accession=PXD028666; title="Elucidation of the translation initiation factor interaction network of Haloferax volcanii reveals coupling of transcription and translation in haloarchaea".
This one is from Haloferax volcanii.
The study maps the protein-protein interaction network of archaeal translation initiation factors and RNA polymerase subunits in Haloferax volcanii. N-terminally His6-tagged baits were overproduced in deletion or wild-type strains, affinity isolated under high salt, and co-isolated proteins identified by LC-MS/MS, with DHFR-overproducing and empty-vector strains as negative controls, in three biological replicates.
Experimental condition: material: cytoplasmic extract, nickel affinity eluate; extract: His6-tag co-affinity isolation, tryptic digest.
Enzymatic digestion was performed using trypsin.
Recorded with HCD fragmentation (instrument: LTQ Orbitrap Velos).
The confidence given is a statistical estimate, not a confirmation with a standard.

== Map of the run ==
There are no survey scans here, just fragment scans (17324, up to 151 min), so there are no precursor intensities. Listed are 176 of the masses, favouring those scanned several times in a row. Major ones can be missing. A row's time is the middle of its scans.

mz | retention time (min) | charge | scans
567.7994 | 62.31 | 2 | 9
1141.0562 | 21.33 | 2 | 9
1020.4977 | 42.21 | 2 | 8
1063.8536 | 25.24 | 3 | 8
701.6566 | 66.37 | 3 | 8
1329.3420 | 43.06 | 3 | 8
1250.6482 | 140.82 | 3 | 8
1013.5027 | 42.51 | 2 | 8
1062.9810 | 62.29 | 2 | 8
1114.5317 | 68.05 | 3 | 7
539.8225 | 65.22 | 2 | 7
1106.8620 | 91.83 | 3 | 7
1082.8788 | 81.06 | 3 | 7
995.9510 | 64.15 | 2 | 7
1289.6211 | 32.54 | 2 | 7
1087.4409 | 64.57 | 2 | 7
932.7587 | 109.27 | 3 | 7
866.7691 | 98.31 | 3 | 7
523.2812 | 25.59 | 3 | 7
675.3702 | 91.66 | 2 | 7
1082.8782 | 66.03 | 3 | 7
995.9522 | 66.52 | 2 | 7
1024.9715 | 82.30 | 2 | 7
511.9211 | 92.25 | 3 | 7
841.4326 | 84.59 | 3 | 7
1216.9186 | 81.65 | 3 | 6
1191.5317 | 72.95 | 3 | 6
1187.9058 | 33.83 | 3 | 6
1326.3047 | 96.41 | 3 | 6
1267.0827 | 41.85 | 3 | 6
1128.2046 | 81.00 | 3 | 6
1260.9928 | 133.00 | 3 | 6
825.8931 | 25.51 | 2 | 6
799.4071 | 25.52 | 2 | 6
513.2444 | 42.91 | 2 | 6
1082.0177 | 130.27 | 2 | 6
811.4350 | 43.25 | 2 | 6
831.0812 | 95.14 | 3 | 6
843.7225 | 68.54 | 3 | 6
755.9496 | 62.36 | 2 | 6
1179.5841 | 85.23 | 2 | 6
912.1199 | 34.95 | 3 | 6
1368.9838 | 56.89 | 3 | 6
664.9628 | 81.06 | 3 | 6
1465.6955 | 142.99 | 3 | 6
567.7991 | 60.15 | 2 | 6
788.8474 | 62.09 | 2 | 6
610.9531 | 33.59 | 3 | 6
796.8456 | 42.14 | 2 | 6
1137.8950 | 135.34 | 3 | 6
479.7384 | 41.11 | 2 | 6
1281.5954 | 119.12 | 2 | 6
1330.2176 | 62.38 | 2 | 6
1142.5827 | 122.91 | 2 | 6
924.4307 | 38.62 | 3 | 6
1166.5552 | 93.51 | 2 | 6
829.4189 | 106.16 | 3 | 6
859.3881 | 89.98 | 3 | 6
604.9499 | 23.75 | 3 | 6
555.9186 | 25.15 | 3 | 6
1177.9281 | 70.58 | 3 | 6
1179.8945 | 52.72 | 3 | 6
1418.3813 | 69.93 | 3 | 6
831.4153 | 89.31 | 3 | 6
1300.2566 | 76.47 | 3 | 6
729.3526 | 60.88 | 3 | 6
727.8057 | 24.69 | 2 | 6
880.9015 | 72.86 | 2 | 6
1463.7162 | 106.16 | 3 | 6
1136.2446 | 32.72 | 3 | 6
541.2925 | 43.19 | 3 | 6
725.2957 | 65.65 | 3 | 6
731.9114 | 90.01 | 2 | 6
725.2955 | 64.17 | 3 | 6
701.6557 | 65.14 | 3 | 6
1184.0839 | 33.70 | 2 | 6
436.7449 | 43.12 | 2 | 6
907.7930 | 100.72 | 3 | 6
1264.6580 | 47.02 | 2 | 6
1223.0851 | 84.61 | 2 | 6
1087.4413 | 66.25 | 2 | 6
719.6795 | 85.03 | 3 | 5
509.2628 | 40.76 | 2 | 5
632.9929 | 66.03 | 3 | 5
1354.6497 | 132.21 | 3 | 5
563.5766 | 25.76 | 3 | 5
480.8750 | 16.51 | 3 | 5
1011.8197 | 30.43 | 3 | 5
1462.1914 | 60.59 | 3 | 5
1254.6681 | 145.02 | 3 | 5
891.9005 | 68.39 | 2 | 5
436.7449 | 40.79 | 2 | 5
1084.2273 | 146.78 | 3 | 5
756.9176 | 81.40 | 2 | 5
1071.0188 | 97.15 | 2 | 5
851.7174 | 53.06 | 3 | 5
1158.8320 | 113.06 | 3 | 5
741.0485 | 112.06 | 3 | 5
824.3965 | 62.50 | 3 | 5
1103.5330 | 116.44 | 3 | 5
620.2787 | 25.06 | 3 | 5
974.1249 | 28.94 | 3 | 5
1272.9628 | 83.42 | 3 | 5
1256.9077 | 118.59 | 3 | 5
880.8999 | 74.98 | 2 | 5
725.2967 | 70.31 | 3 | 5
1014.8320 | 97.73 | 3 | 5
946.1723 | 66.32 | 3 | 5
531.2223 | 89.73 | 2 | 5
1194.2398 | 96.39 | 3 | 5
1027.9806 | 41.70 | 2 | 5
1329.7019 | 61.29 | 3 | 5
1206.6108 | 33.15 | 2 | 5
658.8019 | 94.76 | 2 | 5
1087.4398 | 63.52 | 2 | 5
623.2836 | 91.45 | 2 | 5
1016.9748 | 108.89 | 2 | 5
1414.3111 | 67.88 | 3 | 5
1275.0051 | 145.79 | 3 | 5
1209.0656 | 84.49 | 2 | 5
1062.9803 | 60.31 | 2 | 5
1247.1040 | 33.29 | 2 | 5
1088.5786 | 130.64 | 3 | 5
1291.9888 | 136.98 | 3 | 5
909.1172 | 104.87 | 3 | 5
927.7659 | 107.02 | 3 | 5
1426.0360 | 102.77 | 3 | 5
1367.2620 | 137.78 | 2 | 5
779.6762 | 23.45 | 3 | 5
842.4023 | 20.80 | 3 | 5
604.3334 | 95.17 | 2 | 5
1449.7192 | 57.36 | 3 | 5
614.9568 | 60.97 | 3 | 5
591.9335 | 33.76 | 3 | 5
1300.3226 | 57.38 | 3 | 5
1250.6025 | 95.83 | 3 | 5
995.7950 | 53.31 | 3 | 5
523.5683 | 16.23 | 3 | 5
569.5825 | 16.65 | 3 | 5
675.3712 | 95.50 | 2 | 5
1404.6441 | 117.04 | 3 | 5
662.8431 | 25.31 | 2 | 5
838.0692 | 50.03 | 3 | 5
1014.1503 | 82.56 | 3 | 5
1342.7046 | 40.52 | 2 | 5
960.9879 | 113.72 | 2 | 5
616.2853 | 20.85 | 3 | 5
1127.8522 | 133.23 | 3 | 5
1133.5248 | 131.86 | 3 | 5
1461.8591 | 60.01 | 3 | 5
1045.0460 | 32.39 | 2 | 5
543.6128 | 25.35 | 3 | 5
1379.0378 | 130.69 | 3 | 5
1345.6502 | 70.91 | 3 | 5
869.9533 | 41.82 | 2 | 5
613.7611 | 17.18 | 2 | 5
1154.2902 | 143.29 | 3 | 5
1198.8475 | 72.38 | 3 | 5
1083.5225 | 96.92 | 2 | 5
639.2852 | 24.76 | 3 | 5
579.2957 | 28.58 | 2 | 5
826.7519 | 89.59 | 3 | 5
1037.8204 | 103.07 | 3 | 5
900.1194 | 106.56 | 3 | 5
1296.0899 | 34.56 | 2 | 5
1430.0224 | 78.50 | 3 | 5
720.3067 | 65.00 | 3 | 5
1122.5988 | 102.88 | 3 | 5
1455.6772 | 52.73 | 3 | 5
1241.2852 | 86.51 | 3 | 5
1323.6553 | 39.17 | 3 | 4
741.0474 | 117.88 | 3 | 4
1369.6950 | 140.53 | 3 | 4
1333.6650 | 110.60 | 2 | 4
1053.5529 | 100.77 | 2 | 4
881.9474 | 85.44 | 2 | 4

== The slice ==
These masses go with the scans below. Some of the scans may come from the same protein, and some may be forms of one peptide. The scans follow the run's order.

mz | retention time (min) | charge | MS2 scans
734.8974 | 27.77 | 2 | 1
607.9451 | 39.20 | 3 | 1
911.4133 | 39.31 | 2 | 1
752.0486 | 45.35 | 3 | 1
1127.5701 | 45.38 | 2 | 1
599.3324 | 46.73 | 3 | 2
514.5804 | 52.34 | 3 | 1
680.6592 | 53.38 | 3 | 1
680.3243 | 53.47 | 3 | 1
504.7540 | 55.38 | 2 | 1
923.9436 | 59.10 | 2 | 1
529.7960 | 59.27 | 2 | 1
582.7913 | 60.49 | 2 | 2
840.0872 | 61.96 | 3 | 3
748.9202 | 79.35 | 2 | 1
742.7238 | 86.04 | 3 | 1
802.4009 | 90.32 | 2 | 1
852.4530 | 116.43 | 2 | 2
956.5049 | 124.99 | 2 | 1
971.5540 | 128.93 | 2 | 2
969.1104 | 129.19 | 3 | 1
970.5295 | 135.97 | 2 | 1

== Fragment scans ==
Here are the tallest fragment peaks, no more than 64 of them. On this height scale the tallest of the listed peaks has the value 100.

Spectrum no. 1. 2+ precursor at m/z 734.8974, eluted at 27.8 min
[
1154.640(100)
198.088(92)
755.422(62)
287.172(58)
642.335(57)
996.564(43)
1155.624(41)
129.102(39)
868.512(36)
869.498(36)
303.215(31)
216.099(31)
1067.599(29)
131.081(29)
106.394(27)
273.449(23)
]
Assignment: ASGVSAQLLSHDRK (confident)
Protein: Large ribosomal subunit protein uL2 (rpl2, A0A558GB24)
Identified fragments: 129.102 -> y1-H2O | 131.081 -> a2 | 198.088 -> b3-H2O | 216.099 -> b3 | 303.215 -> y2 | 642.335 -> y5 | 755.422 -> y6 | 868.512 -> y7 | 996.564 -> y8 | 1067.599 -> y9 | 1154.640 -> y10

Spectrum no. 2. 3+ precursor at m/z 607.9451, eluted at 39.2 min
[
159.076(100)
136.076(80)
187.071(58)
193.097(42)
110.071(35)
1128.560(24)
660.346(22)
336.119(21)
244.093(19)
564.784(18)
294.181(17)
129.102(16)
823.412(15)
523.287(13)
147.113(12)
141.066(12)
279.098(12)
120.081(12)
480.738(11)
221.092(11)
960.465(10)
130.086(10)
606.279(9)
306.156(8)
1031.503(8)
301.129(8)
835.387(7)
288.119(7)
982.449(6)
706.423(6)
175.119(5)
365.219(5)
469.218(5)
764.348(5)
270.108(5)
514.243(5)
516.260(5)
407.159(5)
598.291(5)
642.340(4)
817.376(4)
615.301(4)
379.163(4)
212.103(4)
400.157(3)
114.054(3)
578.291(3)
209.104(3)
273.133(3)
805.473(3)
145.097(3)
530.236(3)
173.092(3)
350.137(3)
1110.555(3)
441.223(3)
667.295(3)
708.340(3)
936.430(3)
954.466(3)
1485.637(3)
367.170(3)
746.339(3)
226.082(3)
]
Assignment: DAGYDATPAHYHGTAFK (confident)
Protein: tRNA (guanine(26)-N(2))-dimethyltransferase (trm1, A0A8T5BYL4)
Identified fragments: 110.071 -> Imm-H | 120.081 -> Imm-F | 129.102 -> y1-H2O | 130.086 -> y1-NH3 | 136.076 -> Imm-Y | 145.097 -> internal-AT-CO | 147.113 -> y1 | 159.076 -> a2 | 173.092 -> internal-AT | 187.071 -> b2 | 193.097 -> internal-GY-CO | 209.104 -> internal-AH | 221.092 -> internal-GY | 226.082 -> b3-H2O | 244.093 -> b3 | 270.108 -> internal-DAT-H2O | 273.133 -> internal-HY-CO | 279.098 -> internal-YD | 288.119 -> internal-DAT | 294.181 -> y2 | 301.129 -> internal-HY | 306.156 -> internal-PAH | 336.119 -> internal-GYD | 350.137 -> internal-YDA | 365.219 -> y3 | 367.170 -> internal-HGTA | 379.163 -> a4 | 407.159 -> b4 | 469.218 -> internal-PAHY | 480.738 -> y8++ | 516.260 -> y9++ | 523.287 -> y5 | 564.784 -> y10++ | 606.279 -> internal-PAHYH | 615.301 -> y11++ | 642.340 -> y6-H2O | 660.346 -> y6 | 708.340 -> y13++ | 823.412 -> y7 | 960.465 -> y8 | 1031.503 -> y9 | 1110.555 -> y10-H2O | 1128.560 -> y10

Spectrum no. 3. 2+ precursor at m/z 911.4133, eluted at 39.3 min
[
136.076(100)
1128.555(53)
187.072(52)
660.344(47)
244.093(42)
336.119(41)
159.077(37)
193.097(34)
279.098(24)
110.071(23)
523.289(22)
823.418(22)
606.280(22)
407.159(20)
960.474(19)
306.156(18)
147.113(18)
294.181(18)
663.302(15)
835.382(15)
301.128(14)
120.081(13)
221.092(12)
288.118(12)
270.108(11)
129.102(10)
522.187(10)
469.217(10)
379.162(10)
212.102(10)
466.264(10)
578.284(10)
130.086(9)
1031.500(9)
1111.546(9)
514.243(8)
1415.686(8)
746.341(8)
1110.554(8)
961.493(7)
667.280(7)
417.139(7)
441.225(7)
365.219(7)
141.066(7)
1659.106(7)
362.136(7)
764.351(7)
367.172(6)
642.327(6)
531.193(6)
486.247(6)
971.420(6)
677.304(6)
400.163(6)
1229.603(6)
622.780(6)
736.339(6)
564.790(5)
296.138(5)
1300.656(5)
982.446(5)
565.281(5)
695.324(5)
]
The same neutral mass as scan 2, at another charge and at about the same time. Shared peaks include scan 2's y3, y5, y6, y7, y8, y9, y10 and y10++.
Assignment: DAGYDATPAHYHGTAFK (confident)
Protein: tRNA (guanine(26)-N(2))-dimethyltransferase (trm1, A0A8T5BYL4)
Identified fragments: 110.071 -> Imm-H | 120.081 -> Imm-F | 129.102 -> y1-H2O | 130.086 -> y1-NH3 | 136.076 -> Imm-Y | 147.113 -> y1 | 159.077 -> a2 | 187.072 -> b2 | 193.097 -> internal-GY-CO | 221.092 -> internal-GY | 244.093 -> b3 | 270.108 -> internal-DAT-H2O | 279.098 -> internal-YD | 288.118 -> internal-DAT | 294.181 -> y2 | 296.138 -> internal-HGT | 301.128 -> internal-HY | 306.156 -> internal-PAH | 336.119 -> internal-GYD | 365.219 -> y3 | 367.172 -> internal-HGTA | 379.162 -> a4 | 407.159 -> b4 | 466.264 -> y4 | 469.217 -> internal-PAHY | 522.187 -> b5 | 523.289 -> y5 | 564.790 -> y10++ | 606.280 -> internal-PAHYH | 642.327 -> y6-H2O | 660.344 -> y6 | 663.302 -> internal-PAHYHG | 823.418 -> y7 | 960.474 -> y8 | 1031.500 -> y9 | 1110.554 -> y10-H2O | 1111.546 -> y10-NH3 | 1128.555 -> y10 | 1229.603 -> y11 | 1300.656 -> y12 | 1415.686 -> y13

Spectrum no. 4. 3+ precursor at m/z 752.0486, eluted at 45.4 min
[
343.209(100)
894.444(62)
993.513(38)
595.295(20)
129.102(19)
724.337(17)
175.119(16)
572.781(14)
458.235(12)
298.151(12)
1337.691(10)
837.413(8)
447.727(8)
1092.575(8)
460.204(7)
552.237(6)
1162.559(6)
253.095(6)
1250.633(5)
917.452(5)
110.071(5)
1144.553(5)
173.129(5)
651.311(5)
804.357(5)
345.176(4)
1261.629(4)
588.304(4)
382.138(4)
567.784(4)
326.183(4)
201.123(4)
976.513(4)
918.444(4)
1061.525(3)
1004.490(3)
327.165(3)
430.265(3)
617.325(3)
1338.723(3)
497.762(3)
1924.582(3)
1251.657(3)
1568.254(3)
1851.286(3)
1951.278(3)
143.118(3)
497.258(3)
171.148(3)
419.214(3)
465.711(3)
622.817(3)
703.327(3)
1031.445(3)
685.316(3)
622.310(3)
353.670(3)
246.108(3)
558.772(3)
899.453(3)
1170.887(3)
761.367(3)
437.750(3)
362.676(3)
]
Assignment: KSEDKDTISGTVVGIEHDPAR (confident)
Protein: Large ribosomal subunit protein uL2 (rpl2, A0A558GB24)
Identified fragments: 110.071 -> Imm-H | 173.129 -> internal-IS-CO | 175.119 -> y1 | 201.123 -> internal-IS | 246.108 -> internal-SGT | 253.095 -> internal-HD | 298.151 -> y5++ | 326.183 -> y3-NH3 | 327.165 -> b3-H2O | 343.209 -> y3 | 345.176 -> b3 | 353.670 -> y6-H2O++ | 362.676 -> y6++ | 382.138 -> internal-EHD | 419.214 -> y7++ | 447.727 -> y8++ | 458.235 -> y4 | 460.204 -> b4 | 497.258 -> y9++ | 497.762 -> y9++ isotope | 572.781 -> b11-H2O++ | 588.304 -> b5 | 595.295 -> y5 | 622.310 -> b12-H2O++ | 622.817 -> b12-H2O++ isotope | 685.316 -> b6-H2O | 703.327 -> b6 | 724.337 -> y6 | 837.413 -> y7 | 894.444 -> y8 | 899.453 -> b8-H2O | 917.452 -> b8 | 993.513 -> y9 | 1004.490 -> b9 | 1092.575 -> y10 | 1144.553 -> b11-H2O | 1162.559 -> b11 | 1261.629 -> b12 | 1337.691 -> y13

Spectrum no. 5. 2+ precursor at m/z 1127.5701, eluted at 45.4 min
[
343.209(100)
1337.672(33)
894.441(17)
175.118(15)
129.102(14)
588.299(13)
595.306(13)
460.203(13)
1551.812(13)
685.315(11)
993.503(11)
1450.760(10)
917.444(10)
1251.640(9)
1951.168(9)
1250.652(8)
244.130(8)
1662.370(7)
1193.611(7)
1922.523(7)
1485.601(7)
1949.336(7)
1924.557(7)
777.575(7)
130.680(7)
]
Same neutral mass as scan 4, at another charge and at about the same time. Recurring here: that scan's b5, b8, y1, y3, y5, y8, y9 and y13.
Assignment: KSEDKDTISGTVVGIEHDPAR (confident)
Protein: Large ribosomal subunit protein uL2 (rpl2, A0A558GB24)
Identified fragments: 175.118 -> y1 | 244.130 -> internal-DK | 343.209 -> y3 | 460.203 -> b4 | 588.299 -> b5 | 595.306 -> y5 | 685.315 -> b6-H2O | 894.441 -> y8 | 917.444 -> b8 | 993.503 -> y9 | 1193.611 -> y11 | 1250.652 -> y12 | 1337.672 -> y13 | 1450.760 -> y14 | 1551.812 -> y15

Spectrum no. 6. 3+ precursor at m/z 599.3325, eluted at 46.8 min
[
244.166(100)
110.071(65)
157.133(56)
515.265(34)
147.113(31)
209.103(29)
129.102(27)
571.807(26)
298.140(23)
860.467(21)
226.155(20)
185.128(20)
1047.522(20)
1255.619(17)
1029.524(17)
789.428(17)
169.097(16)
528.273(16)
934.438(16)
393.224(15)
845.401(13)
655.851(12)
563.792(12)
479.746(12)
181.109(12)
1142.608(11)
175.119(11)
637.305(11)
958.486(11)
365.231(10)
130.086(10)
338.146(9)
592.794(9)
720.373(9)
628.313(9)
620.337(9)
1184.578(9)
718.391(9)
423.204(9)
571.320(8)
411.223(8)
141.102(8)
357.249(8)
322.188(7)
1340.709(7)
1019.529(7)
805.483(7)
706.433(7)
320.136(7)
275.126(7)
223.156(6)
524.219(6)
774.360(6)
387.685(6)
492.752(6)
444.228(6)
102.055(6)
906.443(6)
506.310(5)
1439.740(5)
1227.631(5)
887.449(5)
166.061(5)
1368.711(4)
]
Assignment: AIAHIHRDDLPAELPK (confident)
Protein: HAD family hydrolase (JK351_13100, A0A8T5C3H3)
Identified fragments: 102.055 -> Imm-E | 110.071 -> Imm-H | 129.102 -> y1-H2O | 130.086 -> y1-NH3 | 141.102 -> internal-PA-CO | 147.113 -> y1 | 157.133 -> a2 | 169.097 -> internal-PA | 181.109 -> internal-AH-CO | 185.128 -> b2 | 209.103 -> internal-AH | 226.155 -> y2-H2O | 244.166 -> y2 | 298.140 -> internal-PAE | 322.188 -> b6++ | 357.249 -> y3 | 365.231 -> a4 | 393.224 -> b4 | 411.223 -> internal-LPAE | 506.310 -> b5 | 515.265 -> b9++ | 524.219 -> internal-HRDD | 571.807 -> b10++ | 620.337 -> b11++ | 655.851 -> b12++ | 720.373 -> b13++ | 1029.524 -> b9 | 1142.608 -> b10 | 1439.740 -> b13

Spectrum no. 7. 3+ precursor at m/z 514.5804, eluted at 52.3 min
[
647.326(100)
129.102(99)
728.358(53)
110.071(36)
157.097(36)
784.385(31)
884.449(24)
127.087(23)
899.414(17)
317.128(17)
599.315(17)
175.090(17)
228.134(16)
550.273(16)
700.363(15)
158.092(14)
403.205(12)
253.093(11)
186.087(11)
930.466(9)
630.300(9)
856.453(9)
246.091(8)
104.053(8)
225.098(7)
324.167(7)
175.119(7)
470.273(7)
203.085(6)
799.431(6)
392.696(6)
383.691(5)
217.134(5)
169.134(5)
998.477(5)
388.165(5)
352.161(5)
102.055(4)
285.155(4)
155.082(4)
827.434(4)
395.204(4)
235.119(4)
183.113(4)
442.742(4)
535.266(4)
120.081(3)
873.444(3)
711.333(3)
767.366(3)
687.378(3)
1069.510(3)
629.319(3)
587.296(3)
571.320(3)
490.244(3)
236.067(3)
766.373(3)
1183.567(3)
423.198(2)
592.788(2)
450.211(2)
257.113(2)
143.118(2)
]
Assignment: GVAMNAVDHPFGGGGR (confident)
Protein: Large ribosomal subunit protein uL2 (rpl2, A0A558GB24)
Identified fragments: 104.053 -> Imm-M | 110.071 -> Imm-H | 120.081 -> Imm-F | 129.102 -> a2 | 157.097 -> b2 | 158.092 -> y1-NH3 | 175.090 -> internal-AM-CO | 175.119 -> y1 | 186.087 -> internal-NA | 203.085 -> internal-AM | 225.098 -> internal-DH-CO | 228.134 -> b3 | 235.119 -> internal-HP | 246.091 -> internal-MN | 253.093 -> internal-DH | 285.155 -> internal-NAV | 317.128 -> internal-AMN | 324.167 -> y7++ | 352.161 -> internal-VDH | 388.165 -> internal-AMNA | 392.696 -> y8++ | 403.205 -> y5 | 423.198 -> internal-AVDH | 450.211 -> y9++ | 535.266 -> y11++ | 550.273 -> y6 | 630.300 -> y7-NH3 | 647.326 -> y7 | 767.366 -> y8-NH3 | 784.385 -> y8 | 899.414 -> y9 | 998.477 -> y10 | 1069.510 -> y11 | 1183.567 -> y12

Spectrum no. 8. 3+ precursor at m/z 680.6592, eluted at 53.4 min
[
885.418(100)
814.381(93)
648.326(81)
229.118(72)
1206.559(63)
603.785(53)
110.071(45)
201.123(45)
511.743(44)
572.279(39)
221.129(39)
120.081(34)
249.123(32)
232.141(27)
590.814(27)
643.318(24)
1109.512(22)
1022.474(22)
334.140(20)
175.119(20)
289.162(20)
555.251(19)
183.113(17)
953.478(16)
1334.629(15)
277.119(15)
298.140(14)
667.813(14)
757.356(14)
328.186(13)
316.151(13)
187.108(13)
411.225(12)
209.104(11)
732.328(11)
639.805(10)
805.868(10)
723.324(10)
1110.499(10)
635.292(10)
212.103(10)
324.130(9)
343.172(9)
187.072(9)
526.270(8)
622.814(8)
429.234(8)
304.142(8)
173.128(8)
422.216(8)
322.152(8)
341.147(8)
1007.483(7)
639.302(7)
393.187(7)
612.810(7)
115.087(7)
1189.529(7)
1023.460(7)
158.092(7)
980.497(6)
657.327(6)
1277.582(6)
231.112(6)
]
Assignment: LDVTFEGAPSHAGNAPNEGR via the M+1 peak (confident)
Protein: Amidohydrolase (JK351_08765, A0A8T5C164)
Identified fragments: 110.071 -> Imm-H | 120.081 -> Imm-F | 158.092 -> y1-NH3 | 175.119 -> y1 | 187.072 -> internal-EG | 201.123 -> a2 | 209.104 -> internal-HA | 212.103 -> internal-PN | 221.129 -> internal-TF-CO | 229.118 -> b2 | 231.112 -> internal-TF-H2O | 232.141 -> y2 | 249.123 -> internal-TF | 277.119 -> internal-FE | 298.140 -> internal-DVT-H2O | 304.142 -> internal-PSH-H2O | 316.151 -> internal-DVT | 322.152 -> internal-PSH | 328.186 -> b3 | 334.140 -> internal-FEG | 341.147 -> internal-PNE | 343.172 -> y3-H2O | 393.187 -> internal-APSH | 411.225 -> b4-H2O | 429.234 -> b4 | 511.743 -> y10++ | 555.251 -> y11++ | 572.279 -> y5 | 603.785 -> y12++ | 639.302 -> y13++ | 639.805 -> y13++ isotope | 643.318 -> y6 | 667.813 -> y14++ | 723.324 -> y15-H2O++ | 732.328 -> y15++ | 757.356 -> y7 | 805.868 -> y16++ | 814.381 -> y8 | 885.418 -> y9 | 1022.474 -> y10 | 1109.512 -> y11 | 1189.529 -> y12-NH3 | 1206.559 -> y12 | 1334.629 -> y14

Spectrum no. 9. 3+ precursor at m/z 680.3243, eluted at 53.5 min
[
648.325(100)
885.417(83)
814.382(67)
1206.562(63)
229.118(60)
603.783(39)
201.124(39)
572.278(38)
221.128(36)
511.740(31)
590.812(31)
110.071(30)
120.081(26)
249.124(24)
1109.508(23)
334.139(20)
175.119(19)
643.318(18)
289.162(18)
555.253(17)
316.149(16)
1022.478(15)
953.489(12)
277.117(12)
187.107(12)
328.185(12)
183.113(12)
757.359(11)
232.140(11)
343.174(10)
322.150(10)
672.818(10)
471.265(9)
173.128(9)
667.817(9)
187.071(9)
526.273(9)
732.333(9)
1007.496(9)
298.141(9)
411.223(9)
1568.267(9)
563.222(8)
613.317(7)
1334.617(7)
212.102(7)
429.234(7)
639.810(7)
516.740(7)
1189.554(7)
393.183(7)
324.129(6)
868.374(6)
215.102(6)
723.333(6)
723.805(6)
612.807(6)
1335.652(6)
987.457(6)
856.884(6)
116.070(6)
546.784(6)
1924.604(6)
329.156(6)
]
Assignment: LDVTFEGAPSHAGNAPNEGR (confident)
Protein: Amidohydrolase (JK351_08765, A0A8T5C164)
Identified fragments: 110.071 -> Imm-H | 120.081 -> Imm-F | 175.119 -> y1 | 187.071 -> internal-EG | 187.107 -> internal-DV-CO | 201.124 -> a2 | 212.102 -> internal-PN | 215.102 -> internal-DV | 221.128 -> internal-TF-CO | 229.118 -> b2 | 232.140 -> y2 | 249.124 -> internal-TF | 277.117 -> internal-FE | 298.141 -> internal-DVT-H2O | 316.149 -> internal-DVT | 322.150 -> internal-PSH | 328.185 -> b3 | 334.139 -> internal-FEG | 343.174 -> y3-H2O | 411.223 -> b4-H2O | 429.234 -> b4 | 511.740 -> y10++ | 555.253 -> y11++ | 572.278 -> y5 | 603.783 -> y12++ | 643.318 -> y6 | 667.817 -> y14++ | 723.333 -> y15-H2O++ | 732.333 -> y15++ | 757.359 -> y7 | 814.382 -> y8 | 885.417 -> y9 | 1022.478 -> y10 | 1109.508 -> y11 | 1206.562 -> y12 | 1334.617 -> y14

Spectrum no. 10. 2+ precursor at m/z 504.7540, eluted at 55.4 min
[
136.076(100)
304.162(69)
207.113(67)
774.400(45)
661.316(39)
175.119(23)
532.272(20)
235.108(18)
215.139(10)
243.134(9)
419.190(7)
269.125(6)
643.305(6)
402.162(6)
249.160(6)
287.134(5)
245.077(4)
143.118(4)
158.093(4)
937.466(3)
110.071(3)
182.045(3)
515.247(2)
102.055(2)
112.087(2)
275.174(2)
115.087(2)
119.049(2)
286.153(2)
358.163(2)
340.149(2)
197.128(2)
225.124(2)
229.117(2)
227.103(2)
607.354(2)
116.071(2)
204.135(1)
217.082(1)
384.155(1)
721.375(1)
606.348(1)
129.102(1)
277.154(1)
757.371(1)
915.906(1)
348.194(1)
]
Assignment: AYLELDER (confident)
Protein: tRNA (guanine(26)-N(2))-dimethyltransferase (trm1, A0A8T5BYL4)
Identified fragments: 102.055 -> Imm-E | 112.087 -> Imm-R-NH3 | 136.076 -> Imm-Y | 158.093 -> y1-NH3 | 175.119 -> y1 | 207.113 -> a2 | 215.139 -> internal-LE-CO | 217.082 -> internal-DE-CO | 225.124 -> internal-LE-H2O | 229.117 -> internal-LD | 235.108 -> b2 | 243.134 -> internal-LE | 245.077 -> internal-DE | 249.160 -> internal-YL-CO | 277.154 -> internal-YL | 286.153 -> y2-H2O | 287.134 -> y2-NH3 | 304.162 -> y2 | 340.149 -> internal-ELD-H2O | 348.194 -> b3 | 358.163 -> internal-ELD | 402.162 -> y3-NH3 | 419.190 -> y3 | 515.247 -> y4-NH3 | 532.272 -> y4 | 643.305 -> y5-H2O | 661.316 -> y5 | 757.371 -> y6-NH3 | 774.400 -> y6 | 937.466 -> y7

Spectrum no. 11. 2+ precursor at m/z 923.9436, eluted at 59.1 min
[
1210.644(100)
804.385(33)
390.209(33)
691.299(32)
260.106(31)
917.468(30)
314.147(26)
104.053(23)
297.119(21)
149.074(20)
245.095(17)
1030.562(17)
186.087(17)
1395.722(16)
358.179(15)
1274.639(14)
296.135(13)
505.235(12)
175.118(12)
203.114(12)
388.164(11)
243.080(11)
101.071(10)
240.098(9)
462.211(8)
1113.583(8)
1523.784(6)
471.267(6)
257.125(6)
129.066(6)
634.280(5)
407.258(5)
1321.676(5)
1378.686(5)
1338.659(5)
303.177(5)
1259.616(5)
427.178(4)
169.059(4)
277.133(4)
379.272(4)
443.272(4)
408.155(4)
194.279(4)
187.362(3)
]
Assignment: MQQGQPM[Oxidation]IILGEDSQR (confident)
Protein: Thermosome subunit 1 (cct1, O30561)
Identified fragments: 101.071 -> Imm-Q | 104.053 -> Imm-M | 175.118 -> y1 | 186.087 -> internal-QG | 243.080 -> b2-NH3 | 245.095 -> internal-PM[Oxidation] | 257.125 -> internal-QQ | 260.106 -> b2 | 303.177 -> y2 | 314.147 -> internal-QQG | 358.179 -> internal-PM[Oxidation]I | 388.164 -> b3 | 390.209 -> y3 | 427.178 -> b4-H2O | 505.235 -> y4 | 634.280 -> y5 | 691.299 -> y6 | 804.385 -> y7 | 917.468 -> y8 | 1113.583 -> y10-CH4SO | 1210.644 -> y11-CH4SO | 1274.639 -> y11 | 1395.722 -> y13-CH4SO | 1523.784 -> y14-CH4SO

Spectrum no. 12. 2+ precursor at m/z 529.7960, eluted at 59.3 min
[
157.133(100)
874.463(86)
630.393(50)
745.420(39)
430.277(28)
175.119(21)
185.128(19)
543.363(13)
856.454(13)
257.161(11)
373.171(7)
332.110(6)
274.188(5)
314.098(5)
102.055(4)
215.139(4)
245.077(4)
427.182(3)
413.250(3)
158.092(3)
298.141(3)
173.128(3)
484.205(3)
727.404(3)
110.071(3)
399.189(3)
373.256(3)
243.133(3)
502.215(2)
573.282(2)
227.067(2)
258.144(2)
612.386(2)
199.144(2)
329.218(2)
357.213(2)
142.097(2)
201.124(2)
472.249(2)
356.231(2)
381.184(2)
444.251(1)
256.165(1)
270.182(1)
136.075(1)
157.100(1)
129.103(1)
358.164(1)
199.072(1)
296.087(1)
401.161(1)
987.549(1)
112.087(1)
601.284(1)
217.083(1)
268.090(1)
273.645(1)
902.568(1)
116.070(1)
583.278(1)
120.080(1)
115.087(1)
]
Assignment: AIEDSLGVVR (confident)
Protein: Thermosome subunit 1 (cct1, O30561)
Identified fragments: 102.055 -> Imm-E | 112.087 -> Imm-R-NH3 | 157.133 -> a2 | 158.092 -> y1-NH3 | 173.128 -> internal-SL-CO | 175.119 -> y1 | 185.128 -> b2 | 199.144 -> internal-VV | 201.124 -> internal-SL | 215.139 -> internal-IE-CO | 217.083 -> internal-ED-CO | 227.067 -> internal-ED-H2O | 243.133 -> internal-IE | 245.077 -> internal-ED | 256.165 -> internal-GVV | 257.161 -> y2-NH3 | 258.144 -> internal-SLG | 270.182 -> internal-LGV | 274.188 -> y2 | 314.098 -> internal-EDS-H2O | 332.110 -> internal-EDS | 356.231 -> y3-NH3 | 357.213 -> internal-SLGV | 358.164 -> internal-IED | 373.171 -> internal-DSLG | 373.256 -> y3 | 413.250 -> y4-NH3 | 430.277 -> y4 | 543.363 -> y5 | 612.386 -> y6-H2O | 630.393 -> y6 | 727.404 -> y7-H2O | 745.420 -> y7 | 856.454 -> y8-H2O | 874.463 -> y8 | 987.549 -> y9

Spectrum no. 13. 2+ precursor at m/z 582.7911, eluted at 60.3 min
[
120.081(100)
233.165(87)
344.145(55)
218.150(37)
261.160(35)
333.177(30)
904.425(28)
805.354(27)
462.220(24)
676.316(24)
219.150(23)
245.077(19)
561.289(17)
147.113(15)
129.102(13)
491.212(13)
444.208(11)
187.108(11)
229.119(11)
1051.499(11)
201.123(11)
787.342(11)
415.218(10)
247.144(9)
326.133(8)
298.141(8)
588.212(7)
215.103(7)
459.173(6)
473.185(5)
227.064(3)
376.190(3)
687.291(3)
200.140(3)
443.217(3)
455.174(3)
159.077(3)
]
Assignment: IFVEDVEDAK (confident)
Protein: Thermosome subunit 1 (cct1, O30561)
Identified fragments: 120.081 -> Imm-F | 129.102 -> y1-H2O | 147.113 -> y1 | 187.108 -> internal-DV-CO | 200.140 -> y2-H2O | 201.123 -> y2-NH3 | 215.103 -> internal-DV | 218.150 -> y2 | 219.150 -> internal-FV-CO | 227.064 -> internal-ED-H2O | 229.119 -> internal-VE | 233.165 -> a2 | 245.077 -> internal-ED | 247.144 -> internal-FV | 261.160 -> b2 | 326.133 -> internal-VED-H2O | 333.177 -> y3 | 344.145 -> internal-VED | 376.190 -> internal-FVE | 443.217 -> internal-VEDV | 444.208 -> y4-H2O | 459.173 -> internal-DVED | 462.220 -> y4 | 473.185 -> internal-EDVE | 491.212 -> internal-FVED | 561.289 -> y5 | 676.316 -> y6 | 787.342 -> y7-H2O | 805.354 -> y7 | 904.425 -> y8 | 1051.499 -> y9

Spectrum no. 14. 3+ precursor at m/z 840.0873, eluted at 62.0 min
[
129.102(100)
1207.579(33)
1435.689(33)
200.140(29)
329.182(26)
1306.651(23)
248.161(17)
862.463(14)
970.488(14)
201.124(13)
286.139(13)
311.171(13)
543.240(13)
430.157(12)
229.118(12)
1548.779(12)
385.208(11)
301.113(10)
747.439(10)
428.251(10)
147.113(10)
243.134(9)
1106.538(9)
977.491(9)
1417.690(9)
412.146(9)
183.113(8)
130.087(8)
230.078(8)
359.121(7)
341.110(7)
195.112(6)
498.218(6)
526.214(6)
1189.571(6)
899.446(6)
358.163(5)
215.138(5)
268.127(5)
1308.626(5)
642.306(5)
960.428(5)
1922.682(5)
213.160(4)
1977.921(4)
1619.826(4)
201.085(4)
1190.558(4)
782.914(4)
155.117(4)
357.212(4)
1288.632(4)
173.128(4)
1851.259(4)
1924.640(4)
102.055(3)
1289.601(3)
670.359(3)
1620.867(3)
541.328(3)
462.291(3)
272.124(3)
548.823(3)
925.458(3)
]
Assignment: AKEVLEDNAIEVTEDDRETLTK (confident)
Protein: Thermosome subunit 1 (cct1, O30561)
Identified fragments: 102.055 -> Imm-E | 129.102 -> y1-H2O | 130.087 -> y1-NH3 | 147.113 -> y1 | 173.128 -> internal-VT-CO | 183.113 -> b2-NH3 | 200.140 -> b2 | 201.124 -> internal-VT | 213.160 -> internal-VL | 215.138 -> internal-TL | 229.118 -> internal-EV | 230.078 -> internal-DN | 243.134 -> internal-LE | 248.161 -> y2 | 301.113 -> internal-DNA | 311.171 -> b3-H2O | 329.182 -> b3 | 341.110 -> internal-EDN-H2O | 357.212 -> internal-KEV | 358.163 -> internal-LED | 359.121 -> internal-EDN | 428.251 -> b4 | 430.157 -> internal-EDNA | 462.291 -> y4 | 541.328 -> b5 | 747.439 -> y6 | 862.463 -> y7 | 899.446 -> b8 | 970.488 -> b9 | 977.491 -> y8 | 1106.538 -> y9 | 1189.571 -> y10-H2O | 1190.558 -> y10-NH3 | 1207.579 -> y10 | 1288.632 -> y11-H2O | 1306.651 -> y11 | 1417.690 -> y12-H2O | 1435.689 -> y12 | 1548.779 -> y13 | 1619.826 -> y14 | 1977.921 -> y17

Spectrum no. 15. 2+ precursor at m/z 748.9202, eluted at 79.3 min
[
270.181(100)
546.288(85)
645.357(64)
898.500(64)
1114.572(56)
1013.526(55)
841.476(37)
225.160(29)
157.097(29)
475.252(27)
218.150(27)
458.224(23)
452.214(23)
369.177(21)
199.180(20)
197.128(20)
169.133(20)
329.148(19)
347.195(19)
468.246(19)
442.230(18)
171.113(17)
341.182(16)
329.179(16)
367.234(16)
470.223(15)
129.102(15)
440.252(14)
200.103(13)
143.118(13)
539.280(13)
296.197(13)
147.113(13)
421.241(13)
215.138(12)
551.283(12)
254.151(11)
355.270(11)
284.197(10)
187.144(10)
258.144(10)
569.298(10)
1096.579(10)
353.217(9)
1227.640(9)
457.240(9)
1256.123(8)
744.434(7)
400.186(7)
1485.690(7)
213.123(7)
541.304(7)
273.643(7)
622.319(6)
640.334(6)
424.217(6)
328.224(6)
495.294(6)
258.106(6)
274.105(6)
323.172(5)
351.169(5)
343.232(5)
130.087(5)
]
Assignment: VGLLTN[Deamidated]GPVVAQEAK (confident)
Protein: HAD family hydrolase (JK351_13100, A0A8T5C3H3)
Identified fragments: 129.102 -> a2 | 130.087 -> y1-NH3 | 143.118 -> internal-GL-CO | 147.113 -> y1 | 157.097 -> b2 | 169.133 -> internal-PV-CO | 171.113 -> internal-GL | 187.144 -> internal-LT-CO | 197.128 -> internal-PV | 200.103 -> internal-AQ | 215.138 -> internal-LT | 218.150 -> y2 | 254.151 -> internal-GPV | 258.106 -> internal-QE | 270.181 -> b3 | 274.105 -> internal-TN[Deamidated]G | 284.197 -> internal-GLL | 296.197 -> internal-PVV | 328.224 -> internal-LLT | 329.148 -> internal-AQE | 329.179 -> y3-H2O | 347.195 -> y3 | 353.217 -> internal-GPVV | 367.234 -> internal-PVVA | 369.177 -> internal-N[Deamidated]GPV | 400.186 -> internal-AQEA | 421.241 -> y8++ | 457.240 -> y4-H2O | 458.224 -> y4-NH3 | 475.252 -> y4 | 495.294 -> internal-PVVAQ | 546.288 -> y5 | 645.357 -> y6 | 841.476 -> y8 | 898.500 -> y9 | 1013.526 -> y10 | 1114.572 -> y11

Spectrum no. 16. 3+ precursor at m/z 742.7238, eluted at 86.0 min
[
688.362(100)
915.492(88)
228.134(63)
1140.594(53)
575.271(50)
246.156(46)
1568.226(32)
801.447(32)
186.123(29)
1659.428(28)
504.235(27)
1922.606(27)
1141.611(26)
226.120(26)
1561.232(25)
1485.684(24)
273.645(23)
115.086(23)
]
Assignment: INVGKFESPNPQNIIAEEAR (probable)
Protein: Amidohydrolase (JK351_08765, A0A8T5C164)
Identified fragments: 186.123 -> internal-GK | 226.120 -> internal-PQ | 228.134 -> b2 | 246.156 -> y2 | 504.235 -> y4 | 575.271 -> y5 | 688.362 -> y6 | 801.447 -> y7 | 915.492 -> y8 | 1140.594 -> y10

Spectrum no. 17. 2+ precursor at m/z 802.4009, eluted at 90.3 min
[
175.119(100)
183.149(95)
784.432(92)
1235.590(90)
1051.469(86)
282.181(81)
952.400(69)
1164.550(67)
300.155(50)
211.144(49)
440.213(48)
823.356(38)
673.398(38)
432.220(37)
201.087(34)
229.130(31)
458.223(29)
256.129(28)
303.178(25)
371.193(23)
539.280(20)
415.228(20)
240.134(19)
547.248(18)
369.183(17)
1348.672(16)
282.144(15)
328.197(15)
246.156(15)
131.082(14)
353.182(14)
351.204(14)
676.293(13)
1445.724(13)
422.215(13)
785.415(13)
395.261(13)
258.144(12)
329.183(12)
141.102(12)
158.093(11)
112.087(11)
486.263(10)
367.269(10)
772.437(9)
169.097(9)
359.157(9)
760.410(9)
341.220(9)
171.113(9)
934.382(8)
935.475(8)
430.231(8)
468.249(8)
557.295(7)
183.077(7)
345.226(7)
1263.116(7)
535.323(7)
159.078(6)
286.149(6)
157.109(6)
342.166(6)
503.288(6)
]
Assignment: SAPIALVEFEDEQR (confident)
Protein: Large ribosomal subunit protein uL2 (rpl2, A0A558GB24)
Identified fragments: 112.087 -> Imm-R-NH3 | 131.082 -> a2 | 141.102 -> internal-AP-CO | 157.109 -> y1-H2O | 158.093 -> y1-NH3 | 159.078 -> b2 | 169.097 -> internal-AP | 175.119 -> y1 | 183.149 -> internal-PI-CO | 211.144 -> internal-PI | 256.129 -> b3 | 282.181 -> internal-API | 286.149 -> y2-NH3 | 303.178 -> y2 | 351.204 -> b4-H2O | 432.220 -> y3 | 535.323 -> b6-H2O | 547.248 -> y4 | 676.293 -> y5 | 823.356 -> y6 | 934.382 -> y7-H2O | 952.400 -> y7 | 1051.469 -> y8 | 1164.550 -> y9 | 1235.590 -> y10 | 1348.672 -> y11 | 1445.724 -> y12

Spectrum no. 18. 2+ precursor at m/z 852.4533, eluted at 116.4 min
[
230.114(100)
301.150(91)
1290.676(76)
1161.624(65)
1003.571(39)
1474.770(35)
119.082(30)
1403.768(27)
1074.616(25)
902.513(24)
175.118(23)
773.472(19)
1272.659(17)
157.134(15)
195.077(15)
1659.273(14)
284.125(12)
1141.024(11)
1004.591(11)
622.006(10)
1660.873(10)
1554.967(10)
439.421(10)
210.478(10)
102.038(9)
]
Assignment: TQAIESATEAAVMILR (confident)
Protein: Thermosome subunit 1 (cct1, O30561)
Identified fragments: 175.118 -> y1 | 230.114 -> b2 | 284.125 -> b3-NH3 | 301.150 -> b3 | 773.472 -> y7 | 902.513 -> y8 | 1003.571 -> y9 | 1074.616 -> y10 | 1161.624 -> y11 | 1272.659 -> y12-H2O | 1290.676 -> y12 | 1403.768 -> y13 | 1474.770 -> y14

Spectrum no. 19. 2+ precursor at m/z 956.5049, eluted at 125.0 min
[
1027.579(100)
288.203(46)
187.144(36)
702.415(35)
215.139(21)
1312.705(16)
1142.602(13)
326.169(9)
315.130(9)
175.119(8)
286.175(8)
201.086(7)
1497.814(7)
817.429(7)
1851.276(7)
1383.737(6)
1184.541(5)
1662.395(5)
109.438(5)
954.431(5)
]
Assignment: TLAENAGLDPIDSLVDLR (confident)
Protein: Thermosome subunit 1 (cct1, O30561)
Identified fragments: 175.119 -> y1 | 187.144 -> a2 | 201.086 -> internal-AE | 215.139 -> b2 | 286.175 -> b3 | 288.203 -> y2 | 315.130 -> internal-AEN | 326.169 -> internal-LDP | 702.415 -> y6 | 817.429 -> y7 | 1027.579 -> y9 | 1142.602 -> y10 | 1312.705 -> y12 | 1383.737 -> y13

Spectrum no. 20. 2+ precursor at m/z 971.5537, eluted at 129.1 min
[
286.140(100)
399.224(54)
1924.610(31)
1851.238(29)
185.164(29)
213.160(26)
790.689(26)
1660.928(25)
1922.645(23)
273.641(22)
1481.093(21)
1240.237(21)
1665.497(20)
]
Assignment: ADVIVIGGGPAGLTTALFAAK (possible)
Protein: FAD-binding protein (FQA18_06945, A0A6C0UQB8), if the peptide is right
Identified fragments: 286.140 -> b3 | 399.224 -> b4

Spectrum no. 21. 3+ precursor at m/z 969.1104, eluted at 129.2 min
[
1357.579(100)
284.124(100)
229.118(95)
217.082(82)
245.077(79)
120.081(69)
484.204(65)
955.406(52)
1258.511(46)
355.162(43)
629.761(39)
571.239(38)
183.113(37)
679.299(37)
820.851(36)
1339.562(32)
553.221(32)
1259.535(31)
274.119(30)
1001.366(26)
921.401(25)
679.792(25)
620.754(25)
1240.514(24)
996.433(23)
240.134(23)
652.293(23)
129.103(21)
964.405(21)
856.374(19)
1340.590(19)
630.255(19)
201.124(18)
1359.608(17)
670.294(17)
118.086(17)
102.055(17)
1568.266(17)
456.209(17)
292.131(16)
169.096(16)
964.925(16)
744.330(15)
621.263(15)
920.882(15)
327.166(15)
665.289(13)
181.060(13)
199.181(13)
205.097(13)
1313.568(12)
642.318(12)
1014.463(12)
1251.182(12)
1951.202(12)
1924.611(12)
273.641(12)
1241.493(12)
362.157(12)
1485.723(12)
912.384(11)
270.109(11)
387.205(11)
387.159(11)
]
Assignment: EKGEHYHDFDVPADAESVFGSLIDEV (probable)
Protein: FAD-binding protein (FQA18_06945, A0A6C0UQB8)
Identified fragments: 102.055 -> a1 | 118.086 -> y1 | 120.081 -> Imm-F | 169.096 -> internal-PA | 183.113 -> internal-SL-H2O | 201.124 -> internal-SL | 205.097 -> internal-FG | 217.082 -> internal-ES | 229.118 -> y2-H2O | 240.134 -> b2-H2O | 245.077 -> internal-DE | 274.119 -> internal-FGS-H2O | 284.124 -> internal-PAD | 292.131 -> internal-FGS | 355.162 -> internal-PADA | 362.157 -> y3 | 484.204 -> internal-PADAE | 571.239 -> internal-PADAES | 620.754 -> b10-H2O++ | 629.761 -> b10++ | 670.294 -> b11-H2O++ | 679.299 -> b11++ | 744.330 -> b6 | 820.851 -> b14++ | 856.374 -> b15++ | 912.384 -> b16-NH3++ | 920.882 -> b16++ | 955.406 -> b17-H2O++ | 964.405 -> b17++ | 1240.514 -> b10-H2O | 1241.493 -> b10-NH3 | 1258.511 -> b10 | 1339.562 -> b11-H2O | 1357.579 -> b11

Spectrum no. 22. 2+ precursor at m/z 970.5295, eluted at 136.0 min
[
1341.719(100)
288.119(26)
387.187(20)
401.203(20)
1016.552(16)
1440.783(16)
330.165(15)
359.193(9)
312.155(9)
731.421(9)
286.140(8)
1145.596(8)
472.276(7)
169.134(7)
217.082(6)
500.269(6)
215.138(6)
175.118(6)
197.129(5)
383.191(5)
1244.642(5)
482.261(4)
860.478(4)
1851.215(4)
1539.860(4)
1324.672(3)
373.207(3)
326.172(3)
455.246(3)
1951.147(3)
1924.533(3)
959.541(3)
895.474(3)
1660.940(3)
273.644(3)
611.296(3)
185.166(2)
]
Assignment: ITDAVVPVEGVEAMLAGLR (confident)
Protein: HAD family hydrolase (JK351_13100, A0A8T5C3H3)
Identified fragments: 175.118 -> y1 | 197.129 -> b2-H2O | 215.138 -> b2 | 217.082 -> internal-TD | 286.140 -> internal-DAV | 288.119 -> internal-TDA | 312.155 -> b3-H2O | 326.172 -> internal-PVE | 330.165 -> b3 | 373.207 -> a4 | 383.191 -> b4-H2O | 387.187 -> internal-TDAV | 401.203 -> b4 | 472.276 -> a5 | 482.261 -> b5-H2O | 500.269 -> b5 | 731.421 -> y7 | 959.541 -> y9 | 1016.552 -> y10 | 1145.596 -> y11 | 1341.719 -> y13 | 1440.783 -> y14 | 1539.860 -> y15

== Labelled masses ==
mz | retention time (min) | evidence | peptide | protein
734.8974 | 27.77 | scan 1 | ASGVSAQLLSHDRK | rpl2
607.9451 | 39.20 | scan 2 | DAGYDATPAHYHGTAFK | trm1
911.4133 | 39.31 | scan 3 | DAGYDATPAHYHGTAFK | trm1
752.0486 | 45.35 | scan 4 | KSEDKDTISGTVVGIEHDPAR | rpl2
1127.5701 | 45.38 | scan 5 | KSEDKDTISGTVVGIEHDPAR | rpl2
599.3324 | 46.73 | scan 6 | AIAHIHRDDLPAELPK | HAD family hydrolase (A0A8T5C3H3)
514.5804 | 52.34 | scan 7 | GVAMNAVDHPFGGGGR | rpl2
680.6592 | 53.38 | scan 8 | LDVTFEGAPSHAGNAPNEGR via the M+1 peak | Amidohydrolase (A0A8T5C164)
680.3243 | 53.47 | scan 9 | LDVTFEGAPSHAGNAPNEGR | Amidohydrolase (A0A8T5C164)
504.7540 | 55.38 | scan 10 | AYLELDER | trm1
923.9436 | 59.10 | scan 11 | MQQGQPM[Oxidation]IILGEDSQR | cct1
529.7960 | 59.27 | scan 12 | AIEDSLGVVR | cct1
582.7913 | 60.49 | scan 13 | IFVEDVEDAK | cct1
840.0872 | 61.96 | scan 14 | AKEVLEDNAIEVTEDDRETLTK | cct1
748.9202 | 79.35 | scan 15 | VGLLTN[Deamidated]GPVVAQEAK | HAD family hydrolase (A0A8T5C3H3)
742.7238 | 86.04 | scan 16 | INVGKFESPNPQNIIAEEAR | Amidohydrolase (A0A8T5C164)
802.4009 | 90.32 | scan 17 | SAPIALVEFEDEQR | rpl2
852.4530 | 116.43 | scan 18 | TQAIESATEAAVMILR | cct1
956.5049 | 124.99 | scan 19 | TLAENAGLDPIDSLVDLR | cct1
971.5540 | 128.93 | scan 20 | ADVIVIGGGPAGLTTALFAAK (uncertain) | FAD-binding protein (A0A6C0UQB8), if the peptide is right
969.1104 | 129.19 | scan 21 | EKGEHYHDFDVPADAESVFGSLIDEV | FAD-binding protein (A0A6C0UQB8)
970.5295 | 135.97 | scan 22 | ITDAVVPVEGVEAMLAGLR | HAD family hydrolase (A0A8T5C3H3)

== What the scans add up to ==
- Scans 1, 4, 5, 7 and 17: 4 peptides of Large ribosomal subunit protein uL2 (rpl2, A0A558GB24). These scans cover residues 32-66, 121-134 and 191-206 of its 241 residues.
- Scans 2, 3 and 10: 2 peptides of tRNA (guanine(26)-N(2))-dimethyltransferase (trm1, A0A8T5BYL4). These scans cover residues 213-220 and 341-357 of its 376 residues.
- Scans 6, 15 and 22: 3 peptides of HAD family hydrolase (JK351_13100, A0A8T5C3H3). These scans cover residues 83-101, 106-120 and 199-214 of its 219 residues.
- Scans 8, 9 and 16: 2 peptides of Amidohydrolase (JK351_08765, A0A8T5C164). These scans cover residues 222-241 and 267-286 of its 420 residues.
- Scans 11, 12, 13, 14, 18 and 19: 6 peptides of Thermosome subunit 1 (cct1, O30561). These scans cover residues 5-20, 137-158, 359-368, 388-397, 448-465 and 500-515 of its 560 residues.